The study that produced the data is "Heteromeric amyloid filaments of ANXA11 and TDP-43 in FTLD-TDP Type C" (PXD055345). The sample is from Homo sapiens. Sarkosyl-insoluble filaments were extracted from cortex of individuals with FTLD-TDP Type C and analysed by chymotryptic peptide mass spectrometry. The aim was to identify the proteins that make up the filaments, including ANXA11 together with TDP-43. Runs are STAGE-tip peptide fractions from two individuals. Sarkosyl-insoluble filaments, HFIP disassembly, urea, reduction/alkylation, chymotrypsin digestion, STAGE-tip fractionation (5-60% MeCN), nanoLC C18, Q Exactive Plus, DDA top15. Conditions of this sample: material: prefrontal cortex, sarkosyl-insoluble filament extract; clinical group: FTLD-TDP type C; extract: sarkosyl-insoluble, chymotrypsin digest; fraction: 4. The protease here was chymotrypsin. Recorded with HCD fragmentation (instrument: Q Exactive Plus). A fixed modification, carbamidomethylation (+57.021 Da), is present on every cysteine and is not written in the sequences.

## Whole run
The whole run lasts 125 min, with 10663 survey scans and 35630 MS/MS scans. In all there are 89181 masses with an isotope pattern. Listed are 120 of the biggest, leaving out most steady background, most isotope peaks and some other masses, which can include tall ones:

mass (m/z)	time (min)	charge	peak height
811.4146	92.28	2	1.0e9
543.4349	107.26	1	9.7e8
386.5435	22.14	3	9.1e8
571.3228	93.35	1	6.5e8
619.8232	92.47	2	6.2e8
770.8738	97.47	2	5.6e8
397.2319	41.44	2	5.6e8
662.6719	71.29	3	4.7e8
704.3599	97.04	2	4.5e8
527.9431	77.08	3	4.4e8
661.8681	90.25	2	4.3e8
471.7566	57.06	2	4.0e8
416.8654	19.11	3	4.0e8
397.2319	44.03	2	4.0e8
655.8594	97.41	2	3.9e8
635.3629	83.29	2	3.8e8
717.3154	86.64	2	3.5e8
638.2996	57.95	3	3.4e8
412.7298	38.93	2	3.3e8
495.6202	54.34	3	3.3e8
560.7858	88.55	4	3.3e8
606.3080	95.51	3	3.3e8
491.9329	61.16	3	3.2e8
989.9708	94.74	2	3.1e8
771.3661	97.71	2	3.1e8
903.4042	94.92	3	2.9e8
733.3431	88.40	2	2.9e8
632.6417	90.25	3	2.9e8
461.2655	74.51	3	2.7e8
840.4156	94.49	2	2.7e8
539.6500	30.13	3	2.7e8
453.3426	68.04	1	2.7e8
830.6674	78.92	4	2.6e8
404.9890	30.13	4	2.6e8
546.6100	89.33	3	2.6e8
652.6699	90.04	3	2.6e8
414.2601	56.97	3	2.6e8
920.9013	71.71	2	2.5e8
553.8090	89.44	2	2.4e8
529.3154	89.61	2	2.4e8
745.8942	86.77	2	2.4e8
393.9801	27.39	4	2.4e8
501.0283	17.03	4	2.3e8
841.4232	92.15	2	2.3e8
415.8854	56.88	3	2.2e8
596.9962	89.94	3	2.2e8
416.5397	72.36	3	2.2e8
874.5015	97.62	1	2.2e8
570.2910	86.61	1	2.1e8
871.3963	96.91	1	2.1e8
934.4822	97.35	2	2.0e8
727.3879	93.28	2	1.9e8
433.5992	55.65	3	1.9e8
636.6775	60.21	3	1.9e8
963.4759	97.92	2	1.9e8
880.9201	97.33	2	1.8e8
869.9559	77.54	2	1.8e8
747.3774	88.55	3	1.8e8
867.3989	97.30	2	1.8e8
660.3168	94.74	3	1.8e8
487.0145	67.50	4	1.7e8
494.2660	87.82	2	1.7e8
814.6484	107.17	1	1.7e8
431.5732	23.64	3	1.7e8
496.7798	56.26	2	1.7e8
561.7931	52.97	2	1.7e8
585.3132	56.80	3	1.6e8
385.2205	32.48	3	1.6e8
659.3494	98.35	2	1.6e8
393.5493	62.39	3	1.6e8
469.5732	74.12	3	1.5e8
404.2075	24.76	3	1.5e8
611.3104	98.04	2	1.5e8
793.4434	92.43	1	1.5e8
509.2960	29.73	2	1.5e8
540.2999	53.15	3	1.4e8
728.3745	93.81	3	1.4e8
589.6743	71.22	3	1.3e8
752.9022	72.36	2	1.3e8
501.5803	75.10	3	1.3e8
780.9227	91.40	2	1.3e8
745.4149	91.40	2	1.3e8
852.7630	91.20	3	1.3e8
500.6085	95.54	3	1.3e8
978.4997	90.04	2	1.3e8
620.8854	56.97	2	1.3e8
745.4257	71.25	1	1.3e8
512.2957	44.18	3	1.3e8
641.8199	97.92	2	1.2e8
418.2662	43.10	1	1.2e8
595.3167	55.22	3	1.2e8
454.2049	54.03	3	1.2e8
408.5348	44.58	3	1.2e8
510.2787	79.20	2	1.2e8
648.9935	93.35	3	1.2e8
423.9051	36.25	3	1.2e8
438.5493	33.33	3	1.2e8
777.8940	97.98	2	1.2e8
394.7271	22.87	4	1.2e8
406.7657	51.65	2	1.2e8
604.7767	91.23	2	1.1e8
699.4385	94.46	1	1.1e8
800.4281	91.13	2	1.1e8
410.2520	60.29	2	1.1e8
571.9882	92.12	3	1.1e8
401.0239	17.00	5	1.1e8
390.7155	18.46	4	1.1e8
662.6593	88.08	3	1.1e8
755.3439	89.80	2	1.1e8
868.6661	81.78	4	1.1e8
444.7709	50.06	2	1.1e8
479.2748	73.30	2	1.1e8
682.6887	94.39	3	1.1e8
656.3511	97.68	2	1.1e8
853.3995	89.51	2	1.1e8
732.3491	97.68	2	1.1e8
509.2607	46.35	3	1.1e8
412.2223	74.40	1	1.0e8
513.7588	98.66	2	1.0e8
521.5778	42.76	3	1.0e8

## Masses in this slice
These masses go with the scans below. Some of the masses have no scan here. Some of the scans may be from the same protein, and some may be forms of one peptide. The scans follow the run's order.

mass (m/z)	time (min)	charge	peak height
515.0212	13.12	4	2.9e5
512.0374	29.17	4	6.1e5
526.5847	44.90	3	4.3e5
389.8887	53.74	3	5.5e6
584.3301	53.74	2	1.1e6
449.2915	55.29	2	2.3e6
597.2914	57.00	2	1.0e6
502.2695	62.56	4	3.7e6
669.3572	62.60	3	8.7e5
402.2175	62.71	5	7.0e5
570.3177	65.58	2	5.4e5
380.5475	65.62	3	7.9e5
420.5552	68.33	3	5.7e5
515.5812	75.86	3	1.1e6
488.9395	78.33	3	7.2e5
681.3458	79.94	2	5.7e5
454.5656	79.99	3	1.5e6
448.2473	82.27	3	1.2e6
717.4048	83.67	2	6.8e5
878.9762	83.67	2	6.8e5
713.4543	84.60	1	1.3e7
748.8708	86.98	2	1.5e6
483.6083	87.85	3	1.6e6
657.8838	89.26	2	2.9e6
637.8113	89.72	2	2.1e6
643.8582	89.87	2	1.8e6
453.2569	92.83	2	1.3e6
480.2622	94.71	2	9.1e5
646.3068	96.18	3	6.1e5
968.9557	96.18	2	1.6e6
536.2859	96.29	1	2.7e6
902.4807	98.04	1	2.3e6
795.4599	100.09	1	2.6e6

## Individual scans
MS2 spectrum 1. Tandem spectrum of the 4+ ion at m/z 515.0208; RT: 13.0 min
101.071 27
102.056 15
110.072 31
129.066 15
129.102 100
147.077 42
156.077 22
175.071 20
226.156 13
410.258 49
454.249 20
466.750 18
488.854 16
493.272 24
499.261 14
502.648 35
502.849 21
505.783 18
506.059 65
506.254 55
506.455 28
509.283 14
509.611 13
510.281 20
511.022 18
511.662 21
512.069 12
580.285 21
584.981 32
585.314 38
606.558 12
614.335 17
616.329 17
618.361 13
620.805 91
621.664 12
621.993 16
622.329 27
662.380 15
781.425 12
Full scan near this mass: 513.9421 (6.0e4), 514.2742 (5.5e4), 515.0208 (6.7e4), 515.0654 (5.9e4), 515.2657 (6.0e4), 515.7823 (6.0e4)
Peptide candidates: unassigned

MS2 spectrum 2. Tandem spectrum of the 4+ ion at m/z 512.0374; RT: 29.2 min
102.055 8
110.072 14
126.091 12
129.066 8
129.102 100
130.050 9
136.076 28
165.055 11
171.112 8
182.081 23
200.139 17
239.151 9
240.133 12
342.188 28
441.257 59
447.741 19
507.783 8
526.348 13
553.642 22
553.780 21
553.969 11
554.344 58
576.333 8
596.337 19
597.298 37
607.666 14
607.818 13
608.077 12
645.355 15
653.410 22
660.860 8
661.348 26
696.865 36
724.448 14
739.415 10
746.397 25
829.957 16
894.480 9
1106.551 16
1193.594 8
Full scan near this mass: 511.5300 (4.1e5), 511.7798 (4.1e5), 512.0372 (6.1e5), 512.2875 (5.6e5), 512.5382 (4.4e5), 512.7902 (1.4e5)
Peptide candidates:
  RNAVIVAKSPDAAKRAQSY | 99%
Protein: Phosphoribosyl pyrophosphate synthase-associated protein 1 (PRPSAP1, Q14558)
Interpreted peaks: Imm-Y (136.076), internal AV (171.112), y_1+ (182.081), internal AK (200.139), b_3+ (342.188), b_4+ (441.257), y_8++ (447.741), precursor-NH3++++ (507.783), a_5+ (526.348), y_10++ (553.780), b_5+ (554.344), b_11++ (576.333), y_11++ (597.298), b_6+ (653.410), y_12++ (661.348), y_13++ (696.865), b_7+ (724.448), y_14++ (746.397), y_8+ (894.480), y_10+ (1106.551), y_11+ (1193.594)

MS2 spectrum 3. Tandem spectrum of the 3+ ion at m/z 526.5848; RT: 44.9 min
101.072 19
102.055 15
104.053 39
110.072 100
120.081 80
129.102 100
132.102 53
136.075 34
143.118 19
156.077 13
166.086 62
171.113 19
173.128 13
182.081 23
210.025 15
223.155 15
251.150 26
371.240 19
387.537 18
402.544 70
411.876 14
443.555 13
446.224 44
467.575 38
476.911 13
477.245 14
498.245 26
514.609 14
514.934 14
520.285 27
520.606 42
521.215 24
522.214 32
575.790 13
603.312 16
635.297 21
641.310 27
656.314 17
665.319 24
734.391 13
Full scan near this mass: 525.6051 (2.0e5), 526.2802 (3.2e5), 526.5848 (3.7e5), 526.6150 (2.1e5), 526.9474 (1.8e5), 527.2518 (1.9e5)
Peptide candidates:
  RLTPHEKQCMMF | 90%
Protein: ATP-dependent RNA helicase DDX39A (DDX39A, O00148)
Interpreted peaks: Imm-Q (101.072), Imm-E (102.055), Imm-M (104.053), Imm-H (110.072), Imm-F (120.081), y_1+ (166.086), b_3+ (371.240), b_9++ (575.790), b_10++ (641.310), b_6+ (734.391)

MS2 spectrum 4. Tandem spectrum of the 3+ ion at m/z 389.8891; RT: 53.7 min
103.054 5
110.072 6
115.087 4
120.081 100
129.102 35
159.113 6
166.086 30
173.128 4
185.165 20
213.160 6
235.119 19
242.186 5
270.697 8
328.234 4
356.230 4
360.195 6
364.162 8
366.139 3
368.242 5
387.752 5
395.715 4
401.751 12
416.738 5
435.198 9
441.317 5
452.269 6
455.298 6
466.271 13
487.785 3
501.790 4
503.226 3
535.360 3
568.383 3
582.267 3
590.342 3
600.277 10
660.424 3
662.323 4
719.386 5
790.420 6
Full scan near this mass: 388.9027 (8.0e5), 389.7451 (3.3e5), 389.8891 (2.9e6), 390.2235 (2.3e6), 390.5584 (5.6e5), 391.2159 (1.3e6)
Peptide candidates:
  VLKNIPHEAF | 99%
Protein: 4'-phosphopantetheine phosphatase (PANK4, Q9NVE7)
Interpreted peaks: Imm-H (110.072), Imm-F (120.081), y_1+ (166.086), a_2+ (185.165), b_2+ (213.160), internal PH (235.119), internal LK (242.186), internal LKN (356.230), internal PHE (364.162), b_7++ (401.751), internal PHEA (435.198), b_4+ (455.298), b_8++ (466.271), b_9++ (501.790), y_4+ (503.226), b_5+ (568.383), y_5-H2O+ (582.267), y_5+ (600.277)

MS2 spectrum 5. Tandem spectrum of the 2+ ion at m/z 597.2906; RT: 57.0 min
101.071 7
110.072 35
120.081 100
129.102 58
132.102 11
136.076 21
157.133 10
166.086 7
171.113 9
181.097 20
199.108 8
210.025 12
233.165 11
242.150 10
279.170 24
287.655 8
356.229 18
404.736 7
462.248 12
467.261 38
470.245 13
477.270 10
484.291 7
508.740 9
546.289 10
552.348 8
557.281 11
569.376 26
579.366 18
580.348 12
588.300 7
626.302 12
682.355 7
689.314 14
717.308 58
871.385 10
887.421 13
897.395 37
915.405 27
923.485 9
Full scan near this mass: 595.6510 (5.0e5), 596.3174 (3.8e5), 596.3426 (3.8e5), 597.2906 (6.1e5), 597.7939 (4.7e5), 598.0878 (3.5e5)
Peptide candidates:
  NRAQSCPTFL | 99%
Protein: ATP synthase mitochondrial F1 complex assembly factor 1 (ATPAF1, Q5TC12)
Interpreted peaks: Imm-Q (101.071), Imm-F (120.081), y_1+ (132.102), y_2+ (279.170), b_4+ (470.245), y_4+ (477.270), b_5+ (557.281), a_6+ (689.314), b_6+ (717.308), b_8-H2O+ (897.395), b_8+ (915.405)

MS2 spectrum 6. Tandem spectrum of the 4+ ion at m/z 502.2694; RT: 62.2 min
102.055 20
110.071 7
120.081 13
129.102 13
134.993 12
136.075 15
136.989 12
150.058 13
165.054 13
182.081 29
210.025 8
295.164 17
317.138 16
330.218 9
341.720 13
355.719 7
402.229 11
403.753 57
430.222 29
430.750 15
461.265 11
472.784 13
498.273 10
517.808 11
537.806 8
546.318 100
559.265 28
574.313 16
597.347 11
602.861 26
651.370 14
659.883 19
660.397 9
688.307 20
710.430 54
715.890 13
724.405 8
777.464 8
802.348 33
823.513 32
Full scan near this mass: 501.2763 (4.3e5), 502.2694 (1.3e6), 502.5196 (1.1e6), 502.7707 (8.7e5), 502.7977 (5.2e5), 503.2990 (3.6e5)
Peptide candidates:
  RCLEENLGIDKRVTRF | 99%
Protein: Excitatory amino acid transporter 2 (SLC1A2, P43004)
Interpreted peaks: Imm-E (102.055), Imm-F (120.081), b_2+ (317.138), a_3+ (402.229), y_6++ (403.753), b_3+ (430.222), y_7++ (461.265), y_8++ (517.808), y_9-NH3++ (537.806), y_9++ (546.318), b_4+ (559.265), y_10++ (602.861), y_11-NH3++ (651.370), y_11++ (659.883), y_5-H2O+ (660.397), b_5+ (688.307), y_12-NH3++ (715.890), y_12++ (724.405), b_6+ (802.348)

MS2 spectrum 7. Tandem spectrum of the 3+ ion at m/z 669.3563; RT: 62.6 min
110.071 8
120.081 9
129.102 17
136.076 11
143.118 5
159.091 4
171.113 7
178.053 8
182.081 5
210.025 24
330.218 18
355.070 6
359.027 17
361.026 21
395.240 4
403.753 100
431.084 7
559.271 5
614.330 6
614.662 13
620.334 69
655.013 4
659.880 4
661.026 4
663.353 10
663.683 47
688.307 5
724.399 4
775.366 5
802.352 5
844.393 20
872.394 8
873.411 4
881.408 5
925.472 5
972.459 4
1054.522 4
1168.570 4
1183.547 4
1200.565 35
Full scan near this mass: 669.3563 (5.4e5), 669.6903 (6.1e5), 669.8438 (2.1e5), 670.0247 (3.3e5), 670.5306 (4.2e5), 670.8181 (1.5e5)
Same neutral mass as scan 6, in a different charge state and at about the same time. The peaks in common include scan 6's b_4+, b_5+, b_6+, y_6++, y_11++ and y_12++.
Peptide candidates:
  RCLEENLGIDKRVTRF | 90%
Protein: Excitatory amino acid transporter 2 (SLC1A2, P43004)
Interpreted peaks: Imm-F (120.081), internal LG-CO (143.118), internal LG (171.113), y_6-NH3++ (395.240), y_6++ (403.753), b_4+ (559.271), y_11++ (659.880), precursor-H2O+++ (663.353), precursor-NH3+++ (663.683), b_5+ (688.307), y_12++ (724.399), b_6+ (802.352), y_15++ (925.472), b_8+ (972.459), b_10-NH3+ (1183.547), b_10+ (1200.565)

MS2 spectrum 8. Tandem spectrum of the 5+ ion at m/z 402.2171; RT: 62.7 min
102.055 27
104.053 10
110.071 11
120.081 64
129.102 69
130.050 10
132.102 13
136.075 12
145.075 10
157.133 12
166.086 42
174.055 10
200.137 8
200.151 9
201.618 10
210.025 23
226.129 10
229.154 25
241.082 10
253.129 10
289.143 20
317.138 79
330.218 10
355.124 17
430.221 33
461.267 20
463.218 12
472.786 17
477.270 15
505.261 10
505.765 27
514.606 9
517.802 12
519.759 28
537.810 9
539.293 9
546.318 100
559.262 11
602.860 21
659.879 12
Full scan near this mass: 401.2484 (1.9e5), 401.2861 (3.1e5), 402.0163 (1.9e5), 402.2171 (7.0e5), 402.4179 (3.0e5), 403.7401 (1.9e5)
Peptide candidates:
  RCLEENLGIDKRVTRF picked at isotope +1 | 99%
Protein: Excitatory amino acid transporter 2 (SLC1A2, P43004)
Interpreted peaks: Imm-E (102.055), Imm-F (120.081), y_1+ (166.086), a_2+ (289.143), b_2+ (317.138), b_3+ (430.221), y_7++ (461.267), y_8++ (517.802), y_9-NH3++ (537.810), y_9++ (546.318), b_4+ (559.262), y_10++ (602.860), y_11++ (659.879)

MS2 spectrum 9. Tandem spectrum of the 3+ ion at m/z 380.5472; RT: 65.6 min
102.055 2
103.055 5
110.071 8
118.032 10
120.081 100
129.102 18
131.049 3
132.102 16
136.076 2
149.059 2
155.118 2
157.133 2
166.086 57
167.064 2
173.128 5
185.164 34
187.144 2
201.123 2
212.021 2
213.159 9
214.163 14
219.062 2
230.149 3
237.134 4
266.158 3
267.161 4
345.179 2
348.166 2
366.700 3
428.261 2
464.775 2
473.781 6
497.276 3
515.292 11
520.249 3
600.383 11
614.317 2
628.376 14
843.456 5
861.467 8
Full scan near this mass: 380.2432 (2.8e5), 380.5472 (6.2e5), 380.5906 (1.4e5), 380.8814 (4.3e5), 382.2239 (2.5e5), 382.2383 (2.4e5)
Peptide candidates:
  TKDKTLSSIF | 90%
Protein: ATP synthase mitochondrial F1 complex assembly factor 1 (ATPAF1, Q5TC12)
Interpreted peaks: Imm-F (120.081), y_1+ (166.086), internal LS-CO (173.128), internal LS (201.123), b_2+ (230.149), b_3+ (345.179), b_8-H2O+ (843.456), b_8+ (861.467)

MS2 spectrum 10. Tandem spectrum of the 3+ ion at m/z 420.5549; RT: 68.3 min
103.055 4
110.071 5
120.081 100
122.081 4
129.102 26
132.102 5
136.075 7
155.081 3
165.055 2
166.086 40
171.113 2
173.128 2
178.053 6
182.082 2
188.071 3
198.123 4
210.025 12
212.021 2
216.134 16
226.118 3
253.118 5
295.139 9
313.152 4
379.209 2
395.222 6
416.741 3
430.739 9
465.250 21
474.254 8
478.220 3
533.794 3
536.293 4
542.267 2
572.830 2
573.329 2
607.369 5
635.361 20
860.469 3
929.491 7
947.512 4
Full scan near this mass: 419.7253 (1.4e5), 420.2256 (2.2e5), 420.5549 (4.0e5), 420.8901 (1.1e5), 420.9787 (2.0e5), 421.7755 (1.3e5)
Peptide candidates:
  LERHVPGASFF | 99%
Protein: Thiosulfate sulfurtransferase (TST, Q16762)
Interpreted peaks: Imm-H (110.071), Imm-F (120.081), internal PG (155.081), y_1+ (166.086), internal PGA (226.118), y_2+ (313.152), b_7++ (395.222), b_8++ (430.739), b_9-H2O++ (465.250), b_9++ (474.254), b_4+ (536.293), a_5+ (607.369), b_5+ (635.361), b_8+ (860.469), b_9-H2O+ (929.491), b_9+ (947.512)

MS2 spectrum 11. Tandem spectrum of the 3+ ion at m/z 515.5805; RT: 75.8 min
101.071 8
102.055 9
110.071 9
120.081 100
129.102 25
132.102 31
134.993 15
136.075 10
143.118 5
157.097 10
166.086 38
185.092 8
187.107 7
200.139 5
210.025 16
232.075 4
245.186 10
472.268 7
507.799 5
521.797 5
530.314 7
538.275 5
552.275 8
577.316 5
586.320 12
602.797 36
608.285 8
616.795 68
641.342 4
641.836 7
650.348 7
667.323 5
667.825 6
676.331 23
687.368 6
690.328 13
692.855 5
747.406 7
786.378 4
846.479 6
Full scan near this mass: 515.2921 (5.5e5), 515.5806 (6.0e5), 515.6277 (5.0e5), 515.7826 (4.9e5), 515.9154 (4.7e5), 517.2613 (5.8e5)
Peptide candidates:
  CALPRREGYEFF | 90%
Protein: ATP synthase mitochondrial F1 complex assembly factor 1 (ATPAF1, Q5TC12)
Interpreted peaks: Imm-E (102.055), Imm-F (120.081), Imm-Y (136.075), y_1+ (166.086), b_2+ (232.075), b_9++ (552.275), b_10-NH3++ (608.285), b_10++ (616.795), b_11++ (690.328), y_11++ (692.855)

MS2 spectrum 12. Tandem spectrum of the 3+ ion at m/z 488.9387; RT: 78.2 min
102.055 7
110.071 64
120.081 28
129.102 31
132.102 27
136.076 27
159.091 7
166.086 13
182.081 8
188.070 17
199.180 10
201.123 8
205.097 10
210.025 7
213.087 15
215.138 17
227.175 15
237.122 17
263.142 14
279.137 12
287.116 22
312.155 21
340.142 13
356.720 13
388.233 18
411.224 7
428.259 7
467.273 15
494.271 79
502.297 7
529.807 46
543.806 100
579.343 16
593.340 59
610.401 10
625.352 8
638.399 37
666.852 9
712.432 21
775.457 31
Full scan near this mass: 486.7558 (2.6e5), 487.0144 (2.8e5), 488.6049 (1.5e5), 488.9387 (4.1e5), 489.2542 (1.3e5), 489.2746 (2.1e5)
Peptide candidates:
  RLASPIHPDVVM(+15.99)L picked at isotope +1 | 99%
Protein: Excitatory amino acid transporter 2 (SLC1A2, P43004)
Interpreted peaks: Imm-H (110.071), y_1+ (132.102), internal PD (213.087), y_2-CH4SO+ (215.138), y_2+ (279.137), internal PDV (312.155), b_7++ (388.233), internal PDVV (411.224), b_4+ (428.259), precursor-CH4SO+++ (467.273), b_9++ (494.271), b_10++ (543.806), b_11++ (593.340), a_6+ (610.401), y_6-CH4SO+ (625.352), b_6+ (638.399), b_12++ (666.852), b_7+ (775.457)

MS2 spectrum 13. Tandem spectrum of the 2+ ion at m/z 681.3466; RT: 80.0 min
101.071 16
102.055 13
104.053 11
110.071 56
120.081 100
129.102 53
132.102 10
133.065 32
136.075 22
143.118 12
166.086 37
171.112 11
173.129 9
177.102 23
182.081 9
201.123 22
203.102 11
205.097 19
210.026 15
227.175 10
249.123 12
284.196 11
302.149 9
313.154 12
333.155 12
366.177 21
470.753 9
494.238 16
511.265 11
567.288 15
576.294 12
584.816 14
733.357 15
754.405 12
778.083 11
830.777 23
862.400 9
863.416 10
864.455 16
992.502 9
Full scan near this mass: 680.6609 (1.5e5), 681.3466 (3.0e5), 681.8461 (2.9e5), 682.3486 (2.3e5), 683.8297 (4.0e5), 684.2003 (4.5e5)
Peptide candidates:
  DLHQKEIQGFF | 99%
Protein: Phosphoribosyl pyrophosphate synthase-associated protein 1 (PRPSAP1, Q14558) (or a close relative)
Interpreted peaks: Imm-Q (101.071), Imm-E (102.055), Imm-H (110.071), Imm-F (120.081), y_1+ (166.086), internal GF-CO (177.102), a_2+ (201.123), internal GF (205.097), y_2+ (313.154), internal QGF (333.155), b_3+ (366.177), b_4+ (494.238), y_9++ (567.288), b_6-H2O+ (733.357), b_7+ (864.455), b_8+ (992.502)

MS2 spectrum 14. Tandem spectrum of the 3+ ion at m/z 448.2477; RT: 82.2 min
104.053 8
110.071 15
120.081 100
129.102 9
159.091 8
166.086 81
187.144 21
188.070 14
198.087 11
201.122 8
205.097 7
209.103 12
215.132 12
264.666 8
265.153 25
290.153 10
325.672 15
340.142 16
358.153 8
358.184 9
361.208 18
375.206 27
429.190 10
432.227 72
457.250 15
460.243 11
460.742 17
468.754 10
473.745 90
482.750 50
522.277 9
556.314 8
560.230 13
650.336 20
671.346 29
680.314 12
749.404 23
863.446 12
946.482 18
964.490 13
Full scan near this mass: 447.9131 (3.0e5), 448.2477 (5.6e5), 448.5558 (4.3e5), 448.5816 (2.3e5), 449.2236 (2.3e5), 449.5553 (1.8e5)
Peptide candidates:
  DRHLGAVNTIVF picked at isotope +1 | 99%
Protein: Pre-mRNA-processing factor 17 (CDC40, O60508)
Interpreted peaks: Imm-H (110.071), Imm-F (120.081), y_1+ (166.086), y_2+ (265.153), b_5++ (290.153), b_6++ (325.672), b_7++ (375.206), b_8++ (432.227), b_9-H2O++ (473.745), b_9++ (482.750), b_4+ (522.277), b_6+ (650.336), b_7+ (749.404), b_8+ (863.446), b_9-H2O+ (946.482), b_9+ (964.490)

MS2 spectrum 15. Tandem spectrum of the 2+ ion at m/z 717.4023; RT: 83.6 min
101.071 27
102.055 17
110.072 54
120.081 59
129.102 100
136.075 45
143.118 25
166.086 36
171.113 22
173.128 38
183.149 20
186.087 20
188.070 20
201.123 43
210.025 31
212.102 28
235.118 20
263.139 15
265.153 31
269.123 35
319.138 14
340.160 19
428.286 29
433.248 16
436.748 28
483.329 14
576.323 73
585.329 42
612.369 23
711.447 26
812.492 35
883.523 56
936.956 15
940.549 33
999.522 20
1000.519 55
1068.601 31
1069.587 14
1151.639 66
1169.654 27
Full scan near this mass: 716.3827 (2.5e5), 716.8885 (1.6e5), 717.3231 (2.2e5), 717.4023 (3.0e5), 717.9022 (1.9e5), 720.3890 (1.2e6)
Peptide candidates:
  KILQEVTAGQTVF | 99%
Protein: Platelet-activating factor acetylhydrolase 2, cytoplasmic (PAFAH2, Q99487)
Interpreted peaks: Imm-Q (101.071), Imm-E (102.055), Imm-F (120.081), y_1+ (166.086), internal VT-CO (173.128), internal GQ (186.087), internal VT (201.123), y_2+ (265.153), b_4+ (483.329), b_11-H2O++ (576.323), b_11++ (585.329), b_5+ (612.369), b_6+ (711.447), b_7+ (812.492), b_8+ (883.523), b_9+ (940.549), b_10+ (1068.601), b_11-H2O+ (1151.639), b_11+ (1169.654)

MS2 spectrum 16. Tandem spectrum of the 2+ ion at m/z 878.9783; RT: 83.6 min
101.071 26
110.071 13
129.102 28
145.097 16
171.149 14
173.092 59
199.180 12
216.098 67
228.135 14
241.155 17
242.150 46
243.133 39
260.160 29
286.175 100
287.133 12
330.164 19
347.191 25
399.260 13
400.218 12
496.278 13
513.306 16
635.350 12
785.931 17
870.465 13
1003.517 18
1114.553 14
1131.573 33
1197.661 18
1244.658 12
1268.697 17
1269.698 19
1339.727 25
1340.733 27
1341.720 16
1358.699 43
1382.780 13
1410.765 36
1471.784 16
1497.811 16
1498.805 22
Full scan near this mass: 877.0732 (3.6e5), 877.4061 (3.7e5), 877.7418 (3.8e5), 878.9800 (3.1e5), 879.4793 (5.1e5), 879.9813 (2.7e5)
Peptide candidates:
  TALINIQTRGEAAASQL | 99%
Protein: ATP synthase mitochondrial F1 complex assembly factor 1 (ATPAF1, Q5TC12)
Interpreted peaks: Imm-Q (101.071), a_2+ (145.097), b_2+ (173.092), internal SQ (216.098), internal IN (228.135), y_2-H2O+ (242.150), y_2-NH3+ (243.133), y_2+ (260.160), b_3+ (286.175), internal ASQ (287.133), y_3-NH3+ (330.164), y_3+ (347.191), b_4+ (399.260), y_4-H2O+ (400.218), b_5-NH3+ (496.278), b_5+ (513.306), precursor-NH3++ (870.465), y_10+ (1003.517), y_11-NH3+ (1114.553), y_11+ (1131.573), b_11+ (1197.661), y_12+ (1244.658), b_12+ (1268.697), b_12+ isotope (1269.698), b_13+ (1339.727), b_13+ isotope (1340.733), y_13+ (1358.699), a_14+ (1382.780), b_14+ (1410.765), y_14+ (1471.784), b_15+ (1497.811), b_15+ isotope (1498.805)

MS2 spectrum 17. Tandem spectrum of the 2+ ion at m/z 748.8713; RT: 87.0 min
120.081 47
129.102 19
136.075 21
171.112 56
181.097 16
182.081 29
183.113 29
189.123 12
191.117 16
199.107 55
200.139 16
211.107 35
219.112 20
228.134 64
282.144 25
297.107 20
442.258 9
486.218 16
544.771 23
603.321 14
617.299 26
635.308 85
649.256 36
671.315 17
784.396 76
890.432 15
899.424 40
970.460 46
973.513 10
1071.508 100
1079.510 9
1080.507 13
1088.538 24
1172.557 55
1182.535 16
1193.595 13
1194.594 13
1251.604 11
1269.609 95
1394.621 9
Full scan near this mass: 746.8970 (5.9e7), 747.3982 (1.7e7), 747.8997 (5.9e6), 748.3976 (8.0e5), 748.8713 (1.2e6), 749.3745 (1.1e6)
Peptide candidates:
  LNPTTADLRFADY | 99%
Protein: Late secretory pathway protein AVL9 homolog (AVL9, Q8NBF6)
Interpreted peaks: Imm-F (120.081), Imm-Y (136.075), internal PT-CO (171.112), internal PT-H2O (181.097), y_1+ (182.081), internal FA-CO (191.117), internal PT (199.107), a_2+ (200.139), b_2-NH3+ (211.107), internal FA (219.112), b_2+ (228.134), y_2+ (297.107), internal PTTAD (486.218), y_11++ (635.308), y_5+ (671.315), y_6+ (784.396), y_7+ (899.424), y_8+ (970.460), y_9+ (1071.508), y_10+ (1172.557), y_11-H2O+ (1251.604), y_11+ (1269.609)

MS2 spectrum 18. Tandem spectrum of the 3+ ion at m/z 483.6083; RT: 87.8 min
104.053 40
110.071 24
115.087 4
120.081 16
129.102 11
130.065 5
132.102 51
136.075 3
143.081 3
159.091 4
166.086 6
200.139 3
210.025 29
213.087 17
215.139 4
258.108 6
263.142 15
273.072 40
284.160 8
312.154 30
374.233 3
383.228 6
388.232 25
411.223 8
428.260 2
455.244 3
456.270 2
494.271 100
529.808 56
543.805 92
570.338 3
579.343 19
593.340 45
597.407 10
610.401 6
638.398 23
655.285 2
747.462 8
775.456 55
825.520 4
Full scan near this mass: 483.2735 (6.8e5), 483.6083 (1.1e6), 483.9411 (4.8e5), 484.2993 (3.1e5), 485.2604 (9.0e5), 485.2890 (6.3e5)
Peptide candidates:
  RLASPIHPDVVML picked at isotope +1 | 99%
Protein: Excitatory amino acid transporter 2 (SLC1A2, P43004)
Interpreted peaks: Imm-M (104.053), Imm-H (110.071), y_1+ (132.102), internal PD (213.087), y_2+ (263.142), internal PDV (312.154), b_7++ (388.232), internal PDVV (411.223), b_4+ (428.260), b_9++ (494.271), b_10++ (543.805), b_11++ (593.340), a_6+ (610.401), b_6+ (638.398), a_7+ (747.462), b_7+ (775.456)

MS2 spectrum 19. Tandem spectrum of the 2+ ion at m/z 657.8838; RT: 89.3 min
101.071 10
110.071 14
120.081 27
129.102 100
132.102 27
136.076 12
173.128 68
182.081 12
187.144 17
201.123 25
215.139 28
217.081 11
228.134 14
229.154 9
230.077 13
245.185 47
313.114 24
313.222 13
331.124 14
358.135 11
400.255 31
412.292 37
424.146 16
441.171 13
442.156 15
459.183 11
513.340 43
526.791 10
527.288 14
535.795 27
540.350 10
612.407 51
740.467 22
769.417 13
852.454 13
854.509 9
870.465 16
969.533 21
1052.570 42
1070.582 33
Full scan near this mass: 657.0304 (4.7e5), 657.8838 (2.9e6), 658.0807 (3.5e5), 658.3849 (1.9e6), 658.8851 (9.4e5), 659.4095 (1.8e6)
Peptide candidates:
  SIKALVQNDTLL | 99%
Protein: Histone H1.10 (H1-10, Q92522)
Interpreted peaks: Imm-Q (101.071), y_1+ (132.102), a_2+ (173.128), internal TL-CO (187.144), b_2+ (201.123), internal TL (215.139), internal DT (217.081), internal VQ (228.134), internal ND (230.077), y_2+ (245.185), internal NDT-H2O (313.114), internal IKA (313.222), internal NDT (331.124), internal QND (358.135), b_4+ (400.255), internal KALV (412.292), internal QNDT (459.183), b_5+ (513.340), b_10-H2O++ (526.791), b_10++ (535.795), b_6+ (612.407), b_7+ (740.467), b_8+ (854.509), b_9+ (969.533), b_10-H2O+ (1052.570), b_10+ (1070.582)

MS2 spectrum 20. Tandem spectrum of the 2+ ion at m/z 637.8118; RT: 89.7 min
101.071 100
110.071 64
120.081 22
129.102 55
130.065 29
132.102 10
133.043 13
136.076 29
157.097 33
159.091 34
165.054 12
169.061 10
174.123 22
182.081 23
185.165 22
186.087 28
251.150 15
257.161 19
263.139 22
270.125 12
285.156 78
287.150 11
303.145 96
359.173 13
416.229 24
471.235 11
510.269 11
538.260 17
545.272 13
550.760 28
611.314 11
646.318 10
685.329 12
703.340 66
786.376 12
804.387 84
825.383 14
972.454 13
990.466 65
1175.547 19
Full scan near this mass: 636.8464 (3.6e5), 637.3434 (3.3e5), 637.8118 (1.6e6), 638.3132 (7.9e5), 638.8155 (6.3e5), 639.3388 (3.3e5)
Peptide candidates:
  VGQWTGTELHF | 99%
Protein: ATP synthase mitochondrial F1 complex assembly factor 1 (ATPAF1, Q5TC12)
Interpreted peaks: Imm-Q (101.071), Imm-H (110.071), Imm-F (120.081), a_2+ (129.102), b_2+ (157.097), Imm-W (159.091), internal GQ (186.087), internal LH (251.150), a_3+ (257.161), b_3+ (285.156), y_2+ (303.145), y_3+ (416.229), b_4+ (471.235), y_4+ (545.272), y_9-H2O++ (550.760), y_5+ (646.318), y_6-H2O+ (685.329), y_6+ (703.340), y_7-H2O+ (786.376), y_7+ (804.387), y_8-H2O+ (972.454), y_8+ (990.466), y_10+ (1175.547)

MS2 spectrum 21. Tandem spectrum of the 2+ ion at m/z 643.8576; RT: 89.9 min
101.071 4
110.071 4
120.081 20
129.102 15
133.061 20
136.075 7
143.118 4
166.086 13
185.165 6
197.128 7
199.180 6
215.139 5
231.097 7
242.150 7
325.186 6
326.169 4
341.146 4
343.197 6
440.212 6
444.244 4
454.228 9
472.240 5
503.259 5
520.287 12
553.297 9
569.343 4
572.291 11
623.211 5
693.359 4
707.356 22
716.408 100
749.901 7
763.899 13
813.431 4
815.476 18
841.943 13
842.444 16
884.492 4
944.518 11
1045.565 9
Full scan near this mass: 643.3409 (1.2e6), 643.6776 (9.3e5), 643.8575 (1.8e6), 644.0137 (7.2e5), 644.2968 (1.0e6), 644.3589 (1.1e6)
Peptide candidates:
  GALTEVPVPTRF | 99%
Protein: Electrogenic sodium bicarbonate cotransporter 1 (SLC4A4, Q9Y6R1)
Interpreted peaks: a_2+ (101.071), Imm-F (120.081), y_1+ (166.086), internal VP (197.128), internal LT (215.139), internal TE (231.097), b_3+ (242.150), b_4-H2O+ (325.186), internal EVP (326.169), b_4+ (343.197), a_5+ (444.244), b_5-H2O+ (454.228), b_5+ (472.240), y_4-NH3+ (503.259), y_4+ (520.287), b_6-H2O+ (553.297), y_6+ (716.408), y_7+ (815.476), y_8+ (944.518), y_9+ (1045.565)

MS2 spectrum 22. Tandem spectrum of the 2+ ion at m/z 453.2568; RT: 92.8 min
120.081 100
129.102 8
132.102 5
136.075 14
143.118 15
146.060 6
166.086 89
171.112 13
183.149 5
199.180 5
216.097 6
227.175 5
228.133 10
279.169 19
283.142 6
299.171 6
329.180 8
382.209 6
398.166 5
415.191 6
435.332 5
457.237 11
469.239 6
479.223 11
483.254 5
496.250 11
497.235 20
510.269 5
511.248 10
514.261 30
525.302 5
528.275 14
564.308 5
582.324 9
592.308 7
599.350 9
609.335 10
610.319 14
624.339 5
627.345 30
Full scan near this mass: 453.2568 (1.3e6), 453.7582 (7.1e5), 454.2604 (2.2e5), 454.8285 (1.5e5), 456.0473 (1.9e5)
Peptide candidates:
  VAGATNILF | 95%
Protein: Late secretory pathway protein AVL9 homolog (AVL9, Q8NBF6)
Interpreted peaks: Imm-F (120.081), a_2+ (143.118), y_1+ (166.086), b_2+ (171.112), internal IL-CO (199.180), internal TN (216.097), internal IL (227.175), b_3+ (228.133), y_2+ (279.169), b_4+ (299.171), internal TNI (329.180), b_5-H2O+ (382.209), b_6-H2O+ (496.250), b_6-NH3+ (497.235), b_6+ (514.261), a_7+ (599.350), b_7-H2O+ (609.335), b_7-NH3+ (610.319), b_7+ (627.345)

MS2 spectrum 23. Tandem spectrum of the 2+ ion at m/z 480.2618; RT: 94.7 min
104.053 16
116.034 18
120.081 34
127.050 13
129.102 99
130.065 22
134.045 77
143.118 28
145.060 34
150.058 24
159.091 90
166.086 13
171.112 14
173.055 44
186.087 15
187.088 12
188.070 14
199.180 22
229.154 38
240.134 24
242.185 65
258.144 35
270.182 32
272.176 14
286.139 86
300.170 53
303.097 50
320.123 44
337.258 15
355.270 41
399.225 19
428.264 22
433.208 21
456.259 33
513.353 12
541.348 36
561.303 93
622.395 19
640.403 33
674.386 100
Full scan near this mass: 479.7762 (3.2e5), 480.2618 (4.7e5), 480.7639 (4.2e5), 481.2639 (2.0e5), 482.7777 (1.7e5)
Peptide candidates:
  DGLIKLWD | 99%
Protein: Pre-mRNA-processing factor 17 (CDC40, O60508)
Interpreted peaks: y_1-H2O+ (116.034), y_1+ (134.045), internal GL-CO (143.118), a_2+ (145.060), Imm-W (159.091), internal GL (171.112), b_2+ (173.055), internal IK (242.185), a_3+ (258.144), internal LW-CO (272.176), b_3+ (286.139), internal LW (300.170), y_2+ (320.123), internal LIK (355.270), b_4+ (399.225), internal KLW (428.264), y_3+ (433.208), internal IKLW (541.348), y_4+ (561.303), b_6-H2O+ (622.395), b_6+ (640.403), y_5+ (674.386)

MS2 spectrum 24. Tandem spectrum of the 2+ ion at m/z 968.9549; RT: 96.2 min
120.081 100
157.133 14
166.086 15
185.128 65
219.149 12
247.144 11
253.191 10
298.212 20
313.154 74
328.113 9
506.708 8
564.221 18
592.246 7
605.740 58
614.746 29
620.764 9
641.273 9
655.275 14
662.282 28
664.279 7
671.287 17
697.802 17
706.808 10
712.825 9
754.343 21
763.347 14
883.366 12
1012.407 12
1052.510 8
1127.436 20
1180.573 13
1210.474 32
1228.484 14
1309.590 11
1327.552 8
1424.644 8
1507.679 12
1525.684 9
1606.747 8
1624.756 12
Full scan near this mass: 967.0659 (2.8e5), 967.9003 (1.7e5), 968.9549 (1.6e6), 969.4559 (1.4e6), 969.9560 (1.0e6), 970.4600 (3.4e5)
Peptide candidates:
  LALPDGAHNYQEDTVFF | 99%
Protein: Late secretory pathway protein AVL9 homolog (AVL9, Q8NBF6)
Interpreted peaks: Imm-F (120.081), a_2+ (157.133), y_1+ (166.086), b_2+ (185.128), internal VF-CO (219.149), internal VF (247.144), b_3+ (298.212), y_2+ (313.154), internal PDGAHN (592.246), y_10-H2O++ (641.273), b_13++ (712.825), b_14-H2O++ (754.343), b_14++ (763.347), b_10+ (1052.510), b_11+ (1180.573), b_13+ (1424.644), b_14-H2O+ (1507.679), b_14+ (1525.684), b_15-H2O+ (1606.747), b_15+ (1624.756)

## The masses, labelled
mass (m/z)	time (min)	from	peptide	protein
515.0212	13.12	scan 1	not assigned	-
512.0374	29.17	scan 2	RNAVIVAKSPDAAKRAQSY	PRPSAP1
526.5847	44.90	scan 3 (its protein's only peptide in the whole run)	RLTPHEKQCMMF	DDX39A (rests on one peptide)
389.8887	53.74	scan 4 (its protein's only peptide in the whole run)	VLKNIPHEAF	PANK4 (rests on one peptide)
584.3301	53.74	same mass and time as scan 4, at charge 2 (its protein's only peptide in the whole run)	VLKNIPHEAF	PANK4 (rests on one peptide)
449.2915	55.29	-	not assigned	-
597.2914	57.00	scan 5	NRAQSCPTFL	ATPAF1
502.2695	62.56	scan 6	RCLEENLGIDKRVTRF	SLC1A2
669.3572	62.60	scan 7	RCLEENLGIDKRVTRF	SLC1A2
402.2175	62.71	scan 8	RCLEENLGIDKRVTRF picked at isotope +1	SLC1A2
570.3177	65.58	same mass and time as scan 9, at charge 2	TKDKTLSSIF	ATPAF1
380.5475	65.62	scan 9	TKDKTLSSIF	ATPAF1
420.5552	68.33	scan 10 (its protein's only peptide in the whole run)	LERHVPGASFF	TST (rests on one peptide)
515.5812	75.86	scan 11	CALPRREGYEFF	ATPAF1
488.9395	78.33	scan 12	RLASPIHPDVVM(+15.99)L picked at isotope +1	SLC1A2
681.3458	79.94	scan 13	DLHQKEIQGFF	PRPSAP1 (or a close relative)
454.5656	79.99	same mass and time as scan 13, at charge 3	DLHQKEIQGFF	PRPSAP1 (or a close relative)
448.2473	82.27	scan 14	DRHLGAVNTIVF picked at isotope +1	CDC40
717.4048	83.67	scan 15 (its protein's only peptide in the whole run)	KILQEVTAGQTVF	PAFAH2 (rests on one peptide)
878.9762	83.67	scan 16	TALINIQTRGEAAASQL	ATPAF1
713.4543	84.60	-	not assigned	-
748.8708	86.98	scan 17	LNPTTADLRFADY	AVL9
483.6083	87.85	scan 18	RLASPIHPDVVML picked at isotope +1	SLC1A2
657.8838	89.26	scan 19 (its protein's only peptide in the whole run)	SIKALVQNDTLL	H1-10 (rests on one peptide)
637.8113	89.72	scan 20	VGQWTGTELHF	ATPAF1
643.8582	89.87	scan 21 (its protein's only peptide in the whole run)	GALTEVPVPTRF	SLC4A4 (rests on one peptide)
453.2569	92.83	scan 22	VAGATNILF	AVL9
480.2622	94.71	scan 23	DGLIKLWD	CDC40
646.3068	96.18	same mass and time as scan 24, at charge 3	LALPDGAHNYQEDTVFF	AVL9
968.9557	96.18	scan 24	LALPDGAHNYQEDTVFF	AVL9
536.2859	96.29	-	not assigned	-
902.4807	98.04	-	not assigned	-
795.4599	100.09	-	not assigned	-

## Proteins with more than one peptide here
- Scans 2 and 13: 2 peptides of Phosphoribosyl pyrophosphate synthase-associated protein 1 (PRPSAP1, Q14558). These scans cover residues 134-144 and 169-187 of its 356 residues. 1 of the peptides could also come from a close relative.
- Scans 5, 9, 11, 16 and 20: 5 peptides of ATP synthase mitochondrial F1 complex assembly factor 1 (ATPAF1, Q5TC12). These scans cover residues 139-148 and 189-238 of its 328 residues.
- Scans 6, 7, 8, 12 and 18: 2 peptides of Excitatory amino acid transporter 2 (SLC1A2, P43004). These scans cover residues 65-77 and 373-388 of its 574 residues.
- Scans 14 and 23: 2 peptides of Pre-mRNA-processing factor 17 (CDC40, O60508). These scans cover residues 415-426 and 572-579 of its 579 residues.
- Scans 17, 22 and 24: 3 peptides of Late secretory pathway protein AVL9 homolog (AVL9, Q8NBF6). These scans cover residues 60-76, 430-438 and 467-479 of its 648 residues.